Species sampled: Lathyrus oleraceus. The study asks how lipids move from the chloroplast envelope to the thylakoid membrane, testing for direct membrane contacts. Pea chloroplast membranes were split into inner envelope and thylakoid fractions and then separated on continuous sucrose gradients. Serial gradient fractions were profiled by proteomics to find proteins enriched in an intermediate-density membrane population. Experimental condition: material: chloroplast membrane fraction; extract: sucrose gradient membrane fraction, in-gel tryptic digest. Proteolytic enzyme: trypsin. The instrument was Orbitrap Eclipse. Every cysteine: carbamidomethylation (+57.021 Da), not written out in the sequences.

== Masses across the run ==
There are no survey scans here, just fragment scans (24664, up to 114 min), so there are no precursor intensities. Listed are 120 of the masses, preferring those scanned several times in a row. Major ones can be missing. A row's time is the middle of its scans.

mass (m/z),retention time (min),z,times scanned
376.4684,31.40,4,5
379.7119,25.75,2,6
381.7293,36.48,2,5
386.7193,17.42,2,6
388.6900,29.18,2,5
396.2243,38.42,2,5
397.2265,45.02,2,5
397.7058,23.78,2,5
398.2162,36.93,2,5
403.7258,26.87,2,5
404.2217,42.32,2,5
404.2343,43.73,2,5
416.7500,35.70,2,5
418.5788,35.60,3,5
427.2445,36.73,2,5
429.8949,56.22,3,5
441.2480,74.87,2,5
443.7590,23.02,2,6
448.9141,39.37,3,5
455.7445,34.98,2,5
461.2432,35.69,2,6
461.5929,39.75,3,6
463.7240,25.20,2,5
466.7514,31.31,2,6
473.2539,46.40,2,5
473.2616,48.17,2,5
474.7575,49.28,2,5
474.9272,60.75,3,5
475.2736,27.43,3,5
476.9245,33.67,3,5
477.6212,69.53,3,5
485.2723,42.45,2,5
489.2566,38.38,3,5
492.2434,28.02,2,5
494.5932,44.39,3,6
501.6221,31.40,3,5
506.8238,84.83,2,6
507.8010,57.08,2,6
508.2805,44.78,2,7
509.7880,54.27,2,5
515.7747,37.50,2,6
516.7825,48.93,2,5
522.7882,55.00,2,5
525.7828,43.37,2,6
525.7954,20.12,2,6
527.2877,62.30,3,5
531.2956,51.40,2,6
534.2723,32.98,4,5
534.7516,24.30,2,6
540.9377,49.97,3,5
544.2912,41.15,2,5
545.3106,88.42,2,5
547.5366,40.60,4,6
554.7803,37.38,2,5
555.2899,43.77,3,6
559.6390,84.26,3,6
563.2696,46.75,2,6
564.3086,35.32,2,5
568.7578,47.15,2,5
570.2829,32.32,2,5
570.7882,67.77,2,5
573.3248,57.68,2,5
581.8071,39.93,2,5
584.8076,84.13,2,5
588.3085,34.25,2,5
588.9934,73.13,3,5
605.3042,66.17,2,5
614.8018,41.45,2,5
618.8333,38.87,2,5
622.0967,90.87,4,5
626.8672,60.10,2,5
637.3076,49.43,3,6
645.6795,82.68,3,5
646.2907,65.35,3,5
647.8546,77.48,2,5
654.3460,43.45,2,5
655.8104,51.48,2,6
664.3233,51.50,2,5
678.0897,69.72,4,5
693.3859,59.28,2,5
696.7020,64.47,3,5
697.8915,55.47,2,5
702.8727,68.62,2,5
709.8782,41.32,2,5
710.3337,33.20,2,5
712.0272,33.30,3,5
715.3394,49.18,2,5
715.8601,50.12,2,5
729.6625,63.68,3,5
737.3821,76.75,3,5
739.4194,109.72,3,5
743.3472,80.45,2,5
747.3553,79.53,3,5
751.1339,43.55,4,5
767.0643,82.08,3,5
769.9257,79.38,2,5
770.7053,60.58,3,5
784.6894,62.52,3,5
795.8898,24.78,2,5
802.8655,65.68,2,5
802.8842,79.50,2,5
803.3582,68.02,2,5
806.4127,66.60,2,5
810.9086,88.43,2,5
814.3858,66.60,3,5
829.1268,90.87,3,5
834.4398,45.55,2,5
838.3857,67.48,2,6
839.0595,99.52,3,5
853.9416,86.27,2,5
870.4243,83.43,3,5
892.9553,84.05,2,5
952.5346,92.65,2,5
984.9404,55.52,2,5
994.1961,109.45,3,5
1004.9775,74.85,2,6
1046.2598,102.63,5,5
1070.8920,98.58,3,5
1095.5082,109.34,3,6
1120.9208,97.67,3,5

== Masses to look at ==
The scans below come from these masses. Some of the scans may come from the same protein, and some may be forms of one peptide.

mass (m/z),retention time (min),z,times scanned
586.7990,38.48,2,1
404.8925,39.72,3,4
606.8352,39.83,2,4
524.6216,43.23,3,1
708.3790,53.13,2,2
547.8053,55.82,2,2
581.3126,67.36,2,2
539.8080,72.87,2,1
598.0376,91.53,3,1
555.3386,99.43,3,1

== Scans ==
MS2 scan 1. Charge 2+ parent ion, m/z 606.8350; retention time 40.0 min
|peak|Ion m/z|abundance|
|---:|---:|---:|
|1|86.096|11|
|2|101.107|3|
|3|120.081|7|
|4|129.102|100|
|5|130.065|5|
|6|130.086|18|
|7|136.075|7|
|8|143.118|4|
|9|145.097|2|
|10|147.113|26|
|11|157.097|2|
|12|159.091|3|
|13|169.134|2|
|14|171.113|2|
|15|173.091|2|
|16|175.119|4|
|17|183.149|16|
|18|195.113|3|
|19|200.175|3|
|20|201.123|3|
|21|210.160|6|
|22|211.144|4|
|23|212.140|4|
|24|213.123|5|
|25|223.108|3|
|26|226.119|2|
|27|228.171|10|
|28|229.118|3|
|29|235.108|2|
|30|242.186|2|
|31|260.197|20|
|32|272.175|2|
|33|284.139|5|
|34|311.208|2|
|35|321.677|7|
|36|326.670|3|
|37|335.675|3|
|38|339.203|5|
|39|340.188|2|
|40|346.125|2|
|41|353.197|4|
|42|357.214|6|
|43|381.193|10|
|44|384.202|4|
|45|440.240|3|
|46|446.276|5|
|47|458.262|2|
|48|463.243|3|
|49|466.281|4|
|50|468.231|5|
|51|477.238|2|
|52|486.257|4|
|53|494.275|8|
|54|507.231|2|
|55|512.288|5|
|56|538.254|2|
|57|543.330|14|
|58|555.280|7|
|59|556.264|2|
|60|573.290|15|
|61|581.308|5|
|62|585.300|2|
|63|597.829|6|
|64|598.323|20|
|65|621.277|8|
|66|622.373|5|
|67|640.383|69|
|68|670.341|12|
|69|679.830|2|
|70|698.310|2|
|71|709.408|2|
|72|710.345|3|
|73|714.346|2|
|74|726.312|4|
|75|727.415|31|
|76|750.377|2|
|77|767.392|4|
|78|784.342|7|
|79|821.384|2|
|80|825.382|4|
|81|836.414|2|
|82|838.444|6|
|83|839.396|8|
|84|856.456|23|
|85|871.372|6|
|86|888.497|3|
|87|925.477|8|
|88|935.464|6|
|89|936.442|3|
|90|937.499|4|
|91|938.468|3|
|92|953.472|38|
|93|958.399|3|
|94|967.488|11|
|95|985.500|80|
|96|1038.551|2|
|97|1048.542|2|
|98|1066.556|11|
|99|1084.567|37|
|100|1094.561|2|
Best candidate: KVEESPPWIK
Confidence in the match: 99%
Marked peaks:
129.102,y(1)-H2O
985.500,y(8)
640.383,y(5)
953.472,b(8)
1084.567,y(9)
727.415,y(6)
147.113,y(1)
856.456,y(7)
598.323,precursor-NH3++
260.197,y(2)
130.086,y(1)-NH3
573.290,b(5)
543.330,y(4)
670.341,b(6)
86.096,L/I immonium
967.488,y(8)-H2O
1066.556,b(9)
381.193,int PPW
228.171,b(2)
494.275,int PPWI
925.477,a(8)
555.280,b(5)-H2O
597.829,precursor-H2O++
935.464,b(8)-H2O
210.160,b(2)-H2O
357.214,b(3)
838.444,y(7)-H2O
446.276,y(3)
284.139,int PW
468.231,b(8)-H2O++
339.203,b(3)-H2O
486.257,b(4)
211.144,b(2)-NH3
767.392,b(7)
384.202,b(7)++
195.113,int PP
936.442,b(8)-NH3
200.175,a(2)
326.670,b(6)-H2O++
159.091,W immonium
335.675,b(6)++
229.118,int VE
101.107,a(1)
201.123,int VE-CO
477.238,b(8)++
340.188,b(3)-NH3
1048.542,b(9)-H2O
346.125,int EES
242.186,y(2)-H2O
556.264,b(5)-NH3
458.262,a(4)
709.408,y(6)-H2O

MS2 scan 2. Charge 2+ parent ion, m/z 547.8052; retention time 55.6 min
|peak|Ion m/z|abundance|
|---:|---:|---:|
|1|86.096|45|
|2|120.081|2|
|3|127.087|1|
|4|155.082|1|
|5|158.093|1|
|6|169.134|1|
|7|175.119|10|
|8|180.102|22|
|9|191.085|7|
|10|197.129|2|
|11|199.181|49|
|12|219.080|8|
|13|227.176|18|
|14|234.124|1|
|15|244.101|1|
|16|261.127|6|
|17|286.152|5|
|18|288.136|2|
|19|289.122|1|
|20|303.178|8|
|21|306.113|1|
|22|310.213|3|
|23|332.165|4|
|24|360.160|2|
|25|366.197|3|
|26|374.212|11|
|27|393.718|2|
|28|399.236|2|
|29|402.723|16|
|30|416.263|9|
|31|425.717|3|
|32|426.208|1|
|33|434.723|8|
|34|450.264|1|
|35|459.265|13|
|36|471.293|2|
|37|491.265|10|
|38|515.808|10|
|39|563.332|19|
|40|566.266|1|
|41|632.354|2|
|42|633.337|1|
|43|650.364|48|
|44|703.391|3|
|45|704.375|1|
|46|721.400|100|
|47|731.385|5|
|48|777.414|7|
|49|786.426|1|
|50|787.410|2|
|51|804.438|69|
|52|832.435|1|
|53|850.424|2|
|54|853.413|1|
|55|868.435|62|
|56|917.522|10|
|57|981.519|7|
Best candidate: ILM[+15.9949]ASFIQR
Confidence in the match: 99%
Marked peaks:
721.400,y(6)
804.438,y(7)-CH4SO
868.435,y(7)
199.181,a(2)
650.364,y(5)
86.096,L/I immonium
563.332,y(4)
227.176,b(2)
402.723,y(7)-CH4SO++
459.265,y(8)-CH4SO++
374.212,b(3)
491.265,y(8)++
175.119,y(1)
917.522,y(8)-CH4SO
515.808,precursor-CH4SO++
416.263,y(3)
303.178,y(2)
434.723,y(7)++
219.080,int M[+15.9949]A
981.519,y(8)
191.085,int M[+15.9949]A-CO
261.127,int LM[+15.9949]
286.152,y(2)-NH3
332.165,int LM[+15.9949]A
310.213,b(3)-CH4SO
703.391,y(6)-H2O
425.717,y(7)-H2O++
632.354,y(5)-H2O
850.424,y(7)-H2O
120.081,F immonium
399.236,y(3)-NH3
704.375,y(6)-NH3
306.113,int M[+15.9949]AS
633.337,y(5)-NH3
426.208,y(7)-NH3++
158.093,y(1)-NH3

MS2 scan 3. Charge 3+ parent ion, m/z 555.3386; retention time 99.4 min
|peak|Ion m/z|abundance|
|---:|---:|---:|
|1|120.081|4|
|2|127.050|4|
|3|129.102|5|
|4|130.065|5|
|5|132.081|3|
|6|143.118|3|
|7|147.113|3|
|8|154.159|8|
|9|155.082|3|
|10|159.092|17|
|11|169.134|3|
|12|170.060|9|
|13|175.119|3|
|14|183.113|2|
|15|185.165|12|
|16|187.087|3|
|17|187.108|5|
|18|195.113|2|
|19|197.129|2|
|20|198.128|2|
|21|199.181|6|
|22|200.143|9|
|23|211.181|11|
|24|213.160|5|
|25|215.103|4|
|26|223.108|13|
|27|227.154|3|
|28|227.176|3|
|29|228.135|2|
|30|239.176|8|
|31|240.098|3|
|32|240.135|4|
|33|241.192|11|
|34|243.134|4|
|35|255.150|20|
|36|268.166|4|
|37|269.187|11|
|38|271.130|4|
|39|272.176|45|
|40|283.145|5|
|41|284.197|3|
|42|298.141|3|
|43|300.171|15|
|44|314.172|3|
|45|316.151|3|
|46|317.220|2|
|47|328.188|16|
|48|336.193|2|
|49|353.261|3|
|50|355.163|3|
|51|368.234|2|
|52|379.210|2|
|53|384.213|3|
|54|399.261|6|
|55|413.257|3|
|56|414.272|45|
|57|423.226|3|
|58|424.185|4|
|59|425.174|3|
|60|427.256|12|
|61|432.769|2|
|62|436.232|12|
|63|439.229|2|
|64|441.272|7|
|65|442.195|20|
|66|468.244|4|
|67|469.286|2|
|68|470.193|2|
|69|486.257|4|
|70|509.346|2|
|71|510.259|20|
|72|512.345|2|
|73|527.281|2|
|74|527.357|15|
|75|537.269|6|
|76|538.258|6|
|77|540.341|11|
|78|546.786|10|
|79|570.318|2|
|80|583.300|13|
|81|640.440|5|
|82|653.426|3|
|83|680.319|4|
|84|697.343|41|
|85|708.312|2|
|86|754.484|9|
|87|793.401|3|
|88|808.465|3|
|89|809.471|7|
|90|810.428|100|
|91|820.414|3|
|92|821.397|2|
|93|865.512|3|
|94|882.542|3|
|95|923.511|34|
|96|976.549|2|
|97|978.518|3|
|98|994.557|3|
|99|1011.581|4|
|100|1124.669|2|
Best candidate: IVDVLIEQNIIPGIK
Confidence in the match: 99%
Marked peaks:
414.272,y(4)
328.188,b(3)
527.357,y(5)
185.165,a(2)
427.256,b(4)
540.341,b(5)
754.484,y(7)
399.261,a(4)
129.102,y(1)-H2O
640.440,y(6)
213.160,b(2)
1011.581,y(9)
882.542,y(8)
653.426,b(6)
865.512,y(8)-NH3
147.113,y(1)
994.557,y(9)-NH3
512.345,a(5)
317.220,y(3)
1124.669,y(10)
Another precursor seems to contribute: WLLNFGGFR, 2+, precursor 555.30. Ions: y(1) 175.119, b(2) 300.171, y(3) 379.210, b(3) 413.257, y(4) 436.232, y(5) 583.300, y(6) 697.343, y(7) 810.428, y(8) 923.511

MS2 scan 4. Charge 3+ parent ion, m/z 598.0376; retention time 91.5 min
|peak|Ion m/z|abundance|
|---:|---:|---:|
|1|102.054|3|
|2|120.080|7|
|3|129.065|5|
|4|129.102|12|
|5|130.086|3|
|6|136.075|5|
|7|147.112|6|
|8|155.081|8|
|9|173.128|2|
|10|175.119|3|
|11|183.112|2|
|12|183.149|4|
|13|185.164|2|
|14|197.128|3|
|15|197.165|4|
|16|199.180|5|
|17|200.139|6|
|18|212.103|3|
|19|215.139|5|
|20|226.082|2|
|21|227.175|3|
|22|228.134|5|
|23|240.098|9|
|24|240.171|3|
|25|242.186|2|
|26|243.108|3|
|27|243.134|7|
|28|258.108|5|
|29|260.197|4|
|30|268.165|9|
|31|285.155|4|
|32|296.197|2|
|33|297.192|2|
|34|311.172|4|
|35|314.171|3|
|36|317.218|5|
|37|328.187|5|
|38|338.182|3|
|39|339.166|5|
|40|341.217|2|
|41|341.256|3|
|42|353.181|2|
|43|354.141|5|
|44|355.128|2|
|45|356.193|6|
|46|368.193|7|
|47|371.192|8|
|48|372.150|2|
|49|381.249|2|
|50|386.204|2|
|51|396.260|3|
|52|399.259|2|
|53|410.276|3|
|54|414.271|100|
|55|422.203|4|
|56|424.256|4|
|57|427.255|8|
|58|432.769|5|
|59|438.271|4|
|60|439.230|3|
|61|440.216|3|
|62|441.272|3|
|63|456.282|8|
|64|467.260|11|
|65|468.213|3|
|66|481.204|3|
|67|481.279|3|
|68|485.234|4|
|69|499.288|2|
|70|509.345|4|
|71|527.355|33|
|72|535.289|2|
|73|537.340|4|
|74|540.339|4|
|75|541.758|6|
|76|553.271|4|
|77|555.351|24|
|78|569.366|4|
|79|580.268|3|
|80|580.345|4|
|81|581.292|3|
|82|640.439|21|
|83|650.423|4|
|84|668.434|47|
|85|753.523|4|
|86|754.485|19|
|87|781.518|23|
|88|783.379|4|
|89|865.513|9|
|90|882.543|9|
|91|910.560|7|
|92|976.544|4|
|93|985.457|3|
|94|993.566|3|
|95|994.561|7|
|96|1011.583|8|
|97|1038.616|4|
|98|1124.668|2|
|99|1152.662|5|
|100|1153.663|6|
Against scan 3, this peptide measures about 128.10 Da heavier. Recurring here: scan 3's y(3), y(4), y(5), y(6), y(7), y(8), y(9) and y(10). Moved by the same mass: that scan's b(2) to 341.256 (b(3) here), b(3) to 456.282 (b(4) here), b(4) to 555.351 (b(5) here), b(5) to 668.434 (b(6) here), b(6) to 781.518 (b(7) here).
Best candidate: KIVDVLIEQNIIPGIK
Confidence in the match: 99%
Marked peaks:
414.271,y(4)
668.434,b(6)
527.355,y(5)
555.351,b(5)
781.518,b(7)
640.439,y(6)
754.485,y(7)
129.102,y(1)-H2O
882.543,y(8)
240.098,int EQ-H2O
865.513,y(8)-NH3
268.165,int IPG
427.255,int IVDV
456.282,b(4)
371.192,int IEQ
1011.583,y(9)
155.081,int PG
910.560,b(8)
243.134,int IE
994.561,y(9)-NH3
147.112,y(1)
356.193,int QNI
200.139,int NI-CO
1153.663,b(10) 13C
199.180,int LI-CO
228.134,int NI
317.218,y(3)
215.139,int IE-CO
328.187,int IVD
1152.662,b(10)
258.108,int EQ
354.141,int EQN-H2O
753.523,a(7)
1038.616,b(9)
537.340,b(5)-H2O
650.423,b(6)-H2O
485.234,int IEQN
438.271,b(4)-H2O
260.197,y(2)
227.175,int LI
341.256,b(3)
314.171,int VDV
243.108,int QN
130.086,y(1)-NH3
441.272,int DVLI
396.260,y(4)-H2O
102.054,E immonium
993.566,y(9)-H2O
242.186,b(2)
1124.668,y(10)
372.150,int EQN
341.217,int NII
353.181,int IEQ-H2O
381.249,int IIPG

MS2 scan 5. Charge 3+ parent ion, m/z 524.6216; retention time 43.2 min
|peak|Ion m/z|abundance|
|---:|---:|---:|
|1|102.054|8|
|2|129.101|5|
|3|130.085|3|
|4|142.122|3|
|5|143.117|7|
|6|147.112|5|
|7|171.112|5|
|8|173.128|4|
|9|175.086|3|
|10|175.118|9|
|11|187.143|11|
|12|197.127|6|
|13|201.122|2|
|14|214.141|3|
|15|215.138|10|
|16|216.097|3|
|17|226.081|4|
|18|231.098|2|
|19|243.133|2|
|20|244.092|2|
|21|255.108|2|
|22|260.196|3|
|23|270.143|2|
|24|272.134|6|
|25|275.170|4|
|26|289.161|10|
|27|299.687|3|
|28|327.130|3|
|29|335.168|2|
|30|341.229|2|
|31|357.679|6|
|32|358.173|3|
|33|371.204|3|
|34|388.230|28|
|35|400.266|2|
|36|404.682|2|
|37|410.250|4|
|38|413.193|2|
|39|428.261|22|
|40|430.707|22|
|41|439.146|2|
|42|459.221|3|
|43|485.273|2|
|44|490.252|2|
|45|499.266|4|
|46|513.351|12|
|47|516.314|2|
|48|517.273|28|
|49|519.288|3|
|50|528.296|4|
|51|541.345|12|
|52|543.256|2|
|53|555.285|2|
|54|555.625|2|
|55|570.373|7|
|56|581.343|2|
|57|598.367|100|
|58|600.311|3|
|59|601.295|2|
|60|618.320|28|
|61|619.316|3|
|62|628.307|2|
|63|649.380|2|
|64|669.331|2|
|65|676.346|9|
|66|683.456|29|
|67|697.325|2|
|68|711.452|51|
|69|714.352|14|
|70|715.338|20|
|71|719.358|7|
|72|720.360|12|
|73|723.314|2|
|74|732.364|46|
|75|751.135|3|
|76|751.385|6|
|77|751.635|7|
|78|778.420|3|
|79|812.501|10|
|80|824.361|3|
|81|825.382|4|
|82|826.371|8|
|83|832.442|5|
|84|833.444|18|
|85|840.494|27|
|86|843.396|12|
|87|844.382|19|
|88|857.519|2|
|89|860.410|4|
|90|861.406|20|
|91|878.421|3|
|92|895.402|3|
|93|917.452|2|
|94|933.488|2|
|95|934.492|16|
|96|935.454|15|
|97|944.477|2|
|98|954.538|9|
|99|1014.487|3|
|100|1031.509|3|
Best candidate: RLASIGLENTEVNR
Confidence in the match: 99%
Marked peaks:
598.367,b(6)
711.452,b(7)
732.364,y(6)
683.456,a(7)
388.230,y(3)
618.320,y(5)
517.273,y(4)
840.494,b(8)
428.261,b(4)
715.338,y(6)-NH3
861.406,y(7)
844.382,y(7)-NH3
714.352,y(6)-H2O
843.396,y(7)-H2O
541.345,b(5)
513.351,a(5)
289.161,y(2)
812.501,a(8)
215.138,int LE-CO
175.118,y(1)
954.538,b(9)
102.054,E immonium
570.373,a(6)
143.117,int IG-CO
357.679,y(6)-H2O++
272.134,y(2)-NH3
171.112,int IG
410.250,b(4)-H2O
499.266,y(4)-H2O
226.081,int EN-H2O
528.296,b(10)++
173.128,int SI-CO
1014.487,y(9)-NH3
216.097,int NT
358.173,y(6)-NH3++
299.687,b(6)++
519.288,b(10)-H2O++
600.311,y(5)-H2O
1031.509,y(9)
371.204,y(3)-NH3
243.133,int LE
201.122,int SI
341.229,b(3)
601.295,y(5)-NH3
400.266,a(4)
231.098,int TE
244.092,int EN
581.343,b(6)-NH3

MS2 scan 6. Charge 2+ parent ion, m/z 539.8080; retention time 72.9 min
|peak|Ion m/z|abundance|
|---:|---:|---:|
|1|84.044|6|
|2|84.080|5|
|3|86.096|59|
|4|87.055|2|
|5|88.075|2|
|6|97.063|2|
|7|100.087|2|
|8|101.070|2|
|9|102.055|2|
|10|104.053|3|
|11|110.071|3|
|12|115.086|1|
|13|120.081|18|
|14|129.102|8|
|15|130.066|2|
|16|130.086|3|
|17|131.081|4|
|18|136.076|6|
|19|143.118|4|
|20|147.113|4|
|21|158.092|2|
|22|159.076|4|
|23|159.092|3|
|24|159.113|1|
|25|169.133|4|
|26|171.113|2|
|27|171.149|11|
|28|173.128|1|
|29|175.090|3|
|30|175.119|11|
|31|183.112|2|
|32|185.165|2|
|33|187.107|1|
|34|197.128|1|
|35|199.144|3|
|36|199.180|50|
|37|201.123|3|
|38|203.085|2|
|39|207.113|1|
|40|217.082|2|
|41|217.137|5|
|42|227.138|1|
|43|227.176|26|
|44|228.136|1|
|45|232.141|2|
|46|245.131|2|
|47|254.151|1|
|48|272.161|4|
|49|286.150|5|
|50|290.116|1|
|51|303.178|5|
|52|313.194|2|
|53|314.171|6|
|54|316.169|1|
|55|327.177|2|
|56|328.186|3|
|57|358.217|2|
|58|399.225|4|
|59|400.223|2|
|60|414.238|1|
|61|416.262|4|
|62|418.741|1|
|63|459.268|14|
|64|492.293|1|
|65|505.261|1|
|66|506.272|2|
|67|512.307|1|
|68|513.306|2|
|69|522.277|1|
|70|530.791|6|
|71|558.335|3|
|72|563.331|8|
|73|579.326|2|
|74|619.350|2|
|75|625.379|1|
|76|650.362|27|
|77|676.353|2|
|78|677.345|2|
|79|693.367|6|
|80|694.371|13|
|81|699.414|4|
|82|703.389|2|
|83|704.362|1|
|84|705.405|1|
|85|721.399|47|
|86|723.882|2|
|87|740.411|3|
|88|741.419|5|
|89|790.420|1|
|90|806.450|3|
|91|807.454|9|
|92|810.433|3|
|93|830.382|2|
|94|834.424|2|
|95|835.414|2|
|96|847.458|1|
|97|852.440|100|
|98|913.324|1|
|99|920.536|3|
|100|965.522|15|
Compared with scan 2, this peptide measures about 15.99 Da lighter. Recurring here: that scan's b(2), y(1), y(2), y(3), y(4), y(5) and y(6). Moved by the same mass: scan 2's b(3) to 358.217, y(7) to 852.440, y(8) to 965.522.
Best candidate: ILMASFIQR
Confidence in the match: 99%
Marked peaks:
852.440,y(7)
86.096,L/I immonium
199.180,a(2)
721.399,y(6)
650.362,y(5)
227.176,b(2)
120.081,F immonium
965.522,y(8)
175.119,y(1)
563.331,y(4)
84.044,Q-NH3 immonium
303.178,y(2)
286.150,y(2)-NH3
217.137,int LM-CO
416.262,y(3)
131.081,int AS-CO
159.076,int AS
175.090,int MA-CO
104.053,M immonium
203.085,int MA
834.424,y(7)-H2O
358.217,b(3)
245.131,int LM
158.092,y(1)-NH3
703.389,y(6)-H2O
101.070,Q immonium
835.414,y(7)-NH3
316.169,int LMA
290.116,int MAS

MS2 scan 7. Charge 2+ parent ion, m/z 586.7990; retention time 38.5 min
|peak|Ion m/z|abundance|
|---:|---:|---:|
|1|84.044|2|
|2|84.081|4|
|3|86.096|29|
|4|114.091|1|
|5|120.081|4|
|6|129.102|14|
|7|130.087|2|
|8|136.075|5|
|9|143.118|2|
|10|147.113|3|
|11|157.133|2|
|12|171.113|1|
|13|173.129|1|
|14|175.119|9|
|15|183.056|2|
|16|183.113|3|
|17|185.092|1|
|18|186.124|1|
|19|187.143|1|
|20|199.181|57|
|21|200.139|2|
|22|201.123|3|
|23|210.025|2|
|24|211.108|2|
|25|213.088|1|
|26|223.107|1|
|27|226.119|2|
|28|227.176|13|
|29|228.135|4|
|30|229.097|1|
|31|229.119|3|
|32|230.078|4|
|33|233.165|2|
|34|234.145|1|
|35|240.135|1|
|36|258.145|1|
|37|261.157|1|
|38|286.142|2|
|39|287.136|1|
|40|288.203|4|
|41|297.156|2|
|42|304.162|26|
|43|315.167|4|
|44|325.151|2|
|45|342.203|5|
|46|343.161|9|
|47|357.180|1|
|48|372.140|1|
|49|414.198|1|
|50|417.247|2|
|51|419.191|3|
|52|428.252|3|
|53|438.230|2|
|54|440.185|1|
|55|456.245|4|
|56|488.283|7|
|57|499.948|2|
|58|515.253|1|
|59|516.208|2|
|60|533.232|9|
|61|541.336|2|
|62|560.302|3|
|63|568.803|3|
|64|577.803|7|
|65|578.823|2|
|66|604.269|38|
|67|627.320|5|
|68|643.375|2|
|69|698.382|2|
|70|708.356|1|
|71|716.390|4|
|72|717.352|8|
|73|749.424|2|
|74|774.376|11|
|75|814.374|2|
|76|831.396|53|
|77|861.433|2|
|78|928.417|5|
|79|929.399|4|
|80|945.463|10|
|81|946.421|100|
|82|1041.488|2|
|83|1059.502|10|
Best candidate: LLDGGIANDER
Confidence in the match: 99%
Marked peaks:
946.421,y(9)
199.181,a(2)
831.396,y(8)
604.269,y(5)
86.096,L/I immonium
304.162,y(2)
227.176,b(2)
774.376,y(7)
1059.502,y(10)
343.161,int LDGG
175.119,y(1)
533.232,y(4)
717.352,y(6)
928.417,y(9)-H2O
342.203,b(3)
230.078,int ND
929.399,y(9)-NH3
228.135,int GGI
456.245,b(5)
201.123,int LD-CO
229.119,int LD
428.252,a(5)
419.191,y(3)
516.208,y(4)-NH3
84.044,E-H2O immonium
143.118,int GI-CO
814.374,y(8)-NH3
286.142,int LDG
1041.488,y(10)-H2O
414.198,int IAND
287.136,y(2)-NH3
171.113,int GI

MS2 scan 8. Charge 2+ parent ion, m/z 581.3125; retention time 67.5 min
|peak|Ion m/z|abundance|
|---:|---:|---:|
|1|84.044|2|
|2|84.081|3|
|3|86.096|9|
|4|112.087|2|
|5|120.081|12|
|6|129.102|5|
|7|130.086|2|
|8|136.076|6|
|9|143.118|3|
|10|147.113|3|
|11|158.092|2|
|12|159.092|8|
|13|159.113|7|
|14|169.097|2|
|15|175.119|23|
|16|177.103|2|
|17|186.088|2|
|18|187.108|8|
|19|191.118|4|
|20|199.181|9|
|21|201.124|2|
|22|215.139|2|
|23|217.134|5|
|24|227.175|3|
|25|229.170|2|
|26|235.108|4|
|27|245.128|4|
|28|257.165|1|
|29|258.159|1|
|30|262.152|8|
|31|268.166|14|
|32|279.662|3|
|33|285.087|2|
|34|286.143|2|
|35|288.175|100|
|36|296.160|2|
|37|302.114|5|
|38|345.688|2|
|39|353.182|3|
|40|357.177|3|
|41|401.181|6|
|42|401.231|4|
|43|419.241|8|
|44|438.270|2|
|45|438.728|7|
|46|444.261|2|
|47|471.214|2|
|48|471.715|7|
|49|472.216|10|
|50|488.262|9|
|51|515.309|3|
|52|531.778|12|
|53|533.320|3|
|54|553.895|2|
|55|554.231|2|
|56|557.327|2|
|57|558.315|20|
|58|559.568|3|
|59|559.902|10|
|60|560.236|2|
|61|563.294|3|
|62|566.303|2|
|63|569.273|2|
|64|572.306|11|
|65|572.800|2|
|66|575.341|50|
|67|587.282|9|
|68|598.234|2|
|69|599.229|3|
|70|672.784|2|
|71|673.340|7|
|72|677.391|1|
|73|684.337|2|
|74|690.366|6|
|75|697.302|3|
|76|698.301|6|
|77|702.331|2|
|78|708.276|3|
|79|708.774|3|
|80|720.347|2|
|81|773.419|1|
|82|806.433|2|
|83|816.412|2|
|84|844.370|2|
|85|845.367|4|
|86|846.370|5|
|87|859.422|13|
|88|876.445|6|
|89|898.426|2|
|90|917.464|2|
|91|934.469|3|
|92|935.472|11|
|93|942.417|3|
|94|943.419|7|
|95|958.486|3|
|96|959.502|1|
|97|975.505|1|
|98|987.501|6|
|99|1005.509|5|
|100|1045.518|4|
Best candidate: VSVWDPFRR
Confidence in the match: 99%
Marked peaks:
288.175,y(4)++
575.341,y(4)
175.119,y(1)
558.315,y(4)-NH3
268.166,b(3)-H2O
859.422,y(6)-NH3
120.081,F immonium
531.778,y(8)++
572.306,precursor-H2O++
587.282,b(5)
488.262,y(7)++
187.108,b(2)
159.092,W immonium
438.728,y(6)++
673.340,y(5)-NH3
159.113,a(2)
401.181,int VWD
987.501,b(8)
876.445,y(6)
690.366,y(5)
302.114,int WD
217.134,int PF-CO
401.231,int PFR
1045.518,y(8)-NH3
245.128,int PF
958.486,y(7)-NH3
279.662,y(4)-NH3++
557.327,y(4)-H2O
345.688,y(5)++
158.092,y(1)-NH3
569.273,b(5)-H2O
112.087,R-NH3 immonium
169.097,b(2)-H2O
572.800,precursor-NH3++
684.337,b(6)

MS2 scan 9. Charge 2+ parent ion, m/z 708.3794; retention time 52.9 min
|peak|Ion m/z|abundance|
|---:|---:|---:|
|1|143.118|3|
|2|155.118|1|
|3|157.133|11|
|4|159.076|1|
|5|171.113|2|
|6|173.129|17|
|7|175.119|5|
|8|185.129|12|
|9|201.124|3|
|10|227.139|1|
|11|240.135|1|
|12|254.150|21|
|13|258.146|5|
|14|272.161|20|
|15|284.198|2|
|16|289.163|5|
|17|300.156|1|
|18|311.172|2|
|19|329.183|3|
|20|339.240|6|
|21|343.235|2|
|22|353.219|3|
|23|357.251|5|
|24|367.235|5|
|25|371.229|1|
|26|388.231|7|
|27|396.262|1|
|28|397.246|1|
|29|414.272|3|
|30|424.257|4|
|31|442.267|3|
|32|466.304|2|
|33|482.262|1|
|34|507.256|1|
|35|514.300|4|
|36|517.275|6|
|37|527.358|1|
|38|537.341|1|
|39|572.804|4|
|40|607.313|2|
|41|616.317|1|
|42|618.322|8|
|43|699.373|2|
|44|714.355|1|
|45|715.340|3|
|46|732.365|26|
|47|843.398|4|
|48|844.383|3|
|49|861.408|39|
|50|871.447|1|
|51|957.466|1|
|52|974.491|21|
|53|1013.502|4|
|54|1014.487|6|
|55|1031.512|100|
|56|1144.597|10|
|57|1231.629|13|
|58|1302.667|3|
Compared with scan 5, the neutral mass is about 156.10 Da lighter. The peaks in common include scan 5's y(1), y(2), y(3), y(4), y(5), y(6), y(7) and y(9). Shifted by that mass: scan 5's b(3) to 185.129 (b(2) here), b(4) to 272.161 (b(3) here), b(6) to 442.267 (b(5) here).
Best candidate: LASIGLENTEVNR
Confidence in the match: 99%
Marked peaks:
1031.512,y(9)
861.408,y(7)
732.365,y(6)
254.150,b(3)-H2O
974.491,y(8)
272.161,b(3)
173.129,int SI-CO
1231.629,y(11)
185.129,b(2)
157.133,a(2)
1144.597,y(10)
618.322,y(5)
388.231,y(3)
517.275,y(4)
1014.487,y(9)-NH3
258.146,int SIG
289.163,y(2)
175.119,y(1)
367.235,b(4)-H2O
843.398,y(7)-H2O
572.804,y(10)++
1013.502,y(9)-H2O
424.257,b(5)-H2O
844.383,y(7)-NH3
715.340,y(6)-NH3
201.124,int SI
329.183,int ASIG
143.118,int IG-CO
442.267,b(5)
414.272,a(5)
1302.667,y(12)
607.313,y(11)-H2O++
171.113,int IG
699.373,precursor-H2O++
284.198,int IGL
537.341,b(6)-H2O
371.229,int SIGL
957.466,y(8)-NH3
159.076,int AS
240.135,int SIG-H2O
507.256,y(9)-H2O++
714.355,y(6)-H2O
616.317,y(11)++
300.156,int GLE

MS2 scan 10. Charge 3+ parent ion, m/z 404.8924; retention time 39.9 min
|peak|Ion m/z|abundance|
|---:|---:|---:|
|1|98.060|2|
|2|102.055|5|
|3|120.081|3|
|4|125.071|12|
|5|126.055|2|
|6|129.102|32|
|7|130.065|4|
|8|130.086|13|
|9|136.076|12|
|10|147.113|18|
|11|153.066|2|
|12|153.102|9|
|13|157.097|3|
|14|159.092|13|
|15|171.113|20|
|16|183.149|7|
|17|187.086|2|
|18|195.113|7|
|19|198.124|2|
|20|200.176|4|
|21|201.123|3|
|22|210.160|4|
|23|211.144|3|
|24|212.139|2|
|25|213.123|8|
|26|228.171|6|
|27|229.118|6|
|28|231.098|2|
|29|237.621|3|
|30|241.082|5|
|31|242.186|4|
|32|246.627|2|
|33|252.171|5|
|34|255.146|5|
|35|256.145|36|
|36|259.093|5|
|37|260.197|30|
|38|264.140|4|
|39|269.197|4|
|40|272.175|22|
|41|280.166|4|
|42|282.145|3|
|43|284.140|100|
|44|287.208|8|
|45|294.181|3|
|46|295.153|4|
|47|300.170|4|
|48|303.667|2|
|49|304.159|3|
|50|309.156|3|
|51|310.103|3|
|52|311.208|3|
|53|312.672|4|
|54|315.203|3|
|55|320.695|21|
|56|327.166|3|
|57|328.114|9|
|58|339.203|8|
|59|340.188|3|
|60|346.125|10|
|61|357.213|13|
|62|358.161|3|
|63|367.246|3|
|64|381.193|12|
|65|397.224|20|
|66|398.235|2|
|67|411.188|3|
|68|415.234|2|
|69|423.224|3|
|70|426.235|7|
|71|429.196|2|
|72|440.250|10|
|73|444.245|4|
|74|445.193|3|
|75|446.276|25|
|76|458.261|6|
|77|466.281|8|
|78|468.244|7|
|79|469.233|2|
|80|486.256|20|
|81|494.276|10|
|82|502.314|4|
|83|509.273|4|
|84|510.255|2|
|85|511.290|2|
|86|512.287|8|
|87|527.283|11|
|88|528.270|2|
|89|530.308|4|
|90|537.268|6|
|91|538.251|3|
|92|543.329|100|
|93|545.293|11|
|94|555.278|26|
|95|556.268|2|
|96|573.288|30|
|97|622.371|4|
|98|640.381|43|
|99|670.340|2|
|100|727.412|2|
The same neutral mass as scan 1, at another charge and at about the same time. The peaks in common include that scan's b(5), b(6), y(1), y(2), y(3), y(4), y(5) and y(6).
Best candidate: KVEESPPWIK
Confidence in the match: 99%
Marked peaks:
543.329,y(4)
284.140,int PW
640.381,y(5)
256.145,int PW-CO
129.102,y(1)-H2O
260.197,y(2)
573.288,b(5)
555.278,b(5)-H2O
446.276,y(3)
272.175,int WI-CO
320.695,y(5)++
397.224,int PWI
486.256,b(4)
147.113,y(1)
159.092,W immonium
357.213,b(3)
130.086,y(1)-NH3
381.193,int PPW
545.293,a(5)
346.125,int EES
494.276,int PPWI
328.114,int EES-H2O
339.203,b(3)-H2O
195.113,int PP
468.244,b(4)-H2O
458.261,a(4)
228.171,b(2)
229.118,int VE
259.093,int EE
241.082,int EE-H2O
102.055,E immonium
242.186,y(2)-H2O
210.160,b(2)-H2O
200.176,a(2)
300.170,int WI
211.144,b(2)-NH3
358.161,int VEE
201.123,int VE-CO
411.188,int ESPP
445.193,int VEES
340.188,b(3)-NH3
282.145,int SPP
670.340,b(6)
727.412,y(6)
469.233,b(4)-NH3
231.098,int EE-CO

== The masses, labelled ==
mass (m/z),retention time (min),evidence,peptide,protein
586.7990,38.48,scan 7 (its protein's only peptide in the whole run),LLDGGIANDER,G domain-containing protein (A0A9D5A791) (rests on one peptide)
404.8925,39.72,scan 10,KVEESPPWIK,Tyrosine/serine/threonine protein phosphatase (A0A9D4XCS0)
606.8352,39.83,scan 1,KVEESPPWIK,Tyrosine/serine/threonine protein phosphatase (A0A9D4XCS0)
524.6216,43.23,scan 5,RLASIGLENTEVNR,"Fructose-bisphosphate aldolase 1, chloroplastic (Q01516)"
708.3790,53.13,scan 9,LASIGLENTEVNR,"Fructose-bisphosphate aldolase 1, chloroplastic (Q01516)"
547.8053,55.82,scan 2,ILM[+15.9949]ASFIQR,Tyrosine/serine/threonine protein phosphatase (A0A9D4XCS0)
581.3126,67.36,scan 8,VSVWDPFRR,Tyrosine/serine/threonine protein phosphatase (A0A9D4XCS0)
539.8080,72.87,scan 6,ILMASFIQR,Tyrosine/serine/threonine protein phosphatase (A0A9D4XCS0)
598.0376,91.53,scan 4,KIVDVLIEQNIIPGIK,"Fructose-bisphosphate aldolase 1, chloroplastic (Q01516)"
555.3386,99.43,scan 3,IVDVLIEQNIIPGIK,"Fructose-bisphosphate aldolase 1, chloroplastic (Q01516)"

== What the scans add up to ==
- Scans 1, 2, 6, 8 and 10: 3 peptides of Tyrosine/serine/threonine protein phosphatase (KIW84_041507, A0A9D4XCS0). These scans cover residues 57-65, 105-113 and 127-136 of its 251 residues.
- Scans 3, 4, 5 and 9: 4 peptides of Fructose-bisphosphate aldolase 1, chloroplastic (Q01516). These scans cover residues 40-53 and 89-104 of its 356 residues.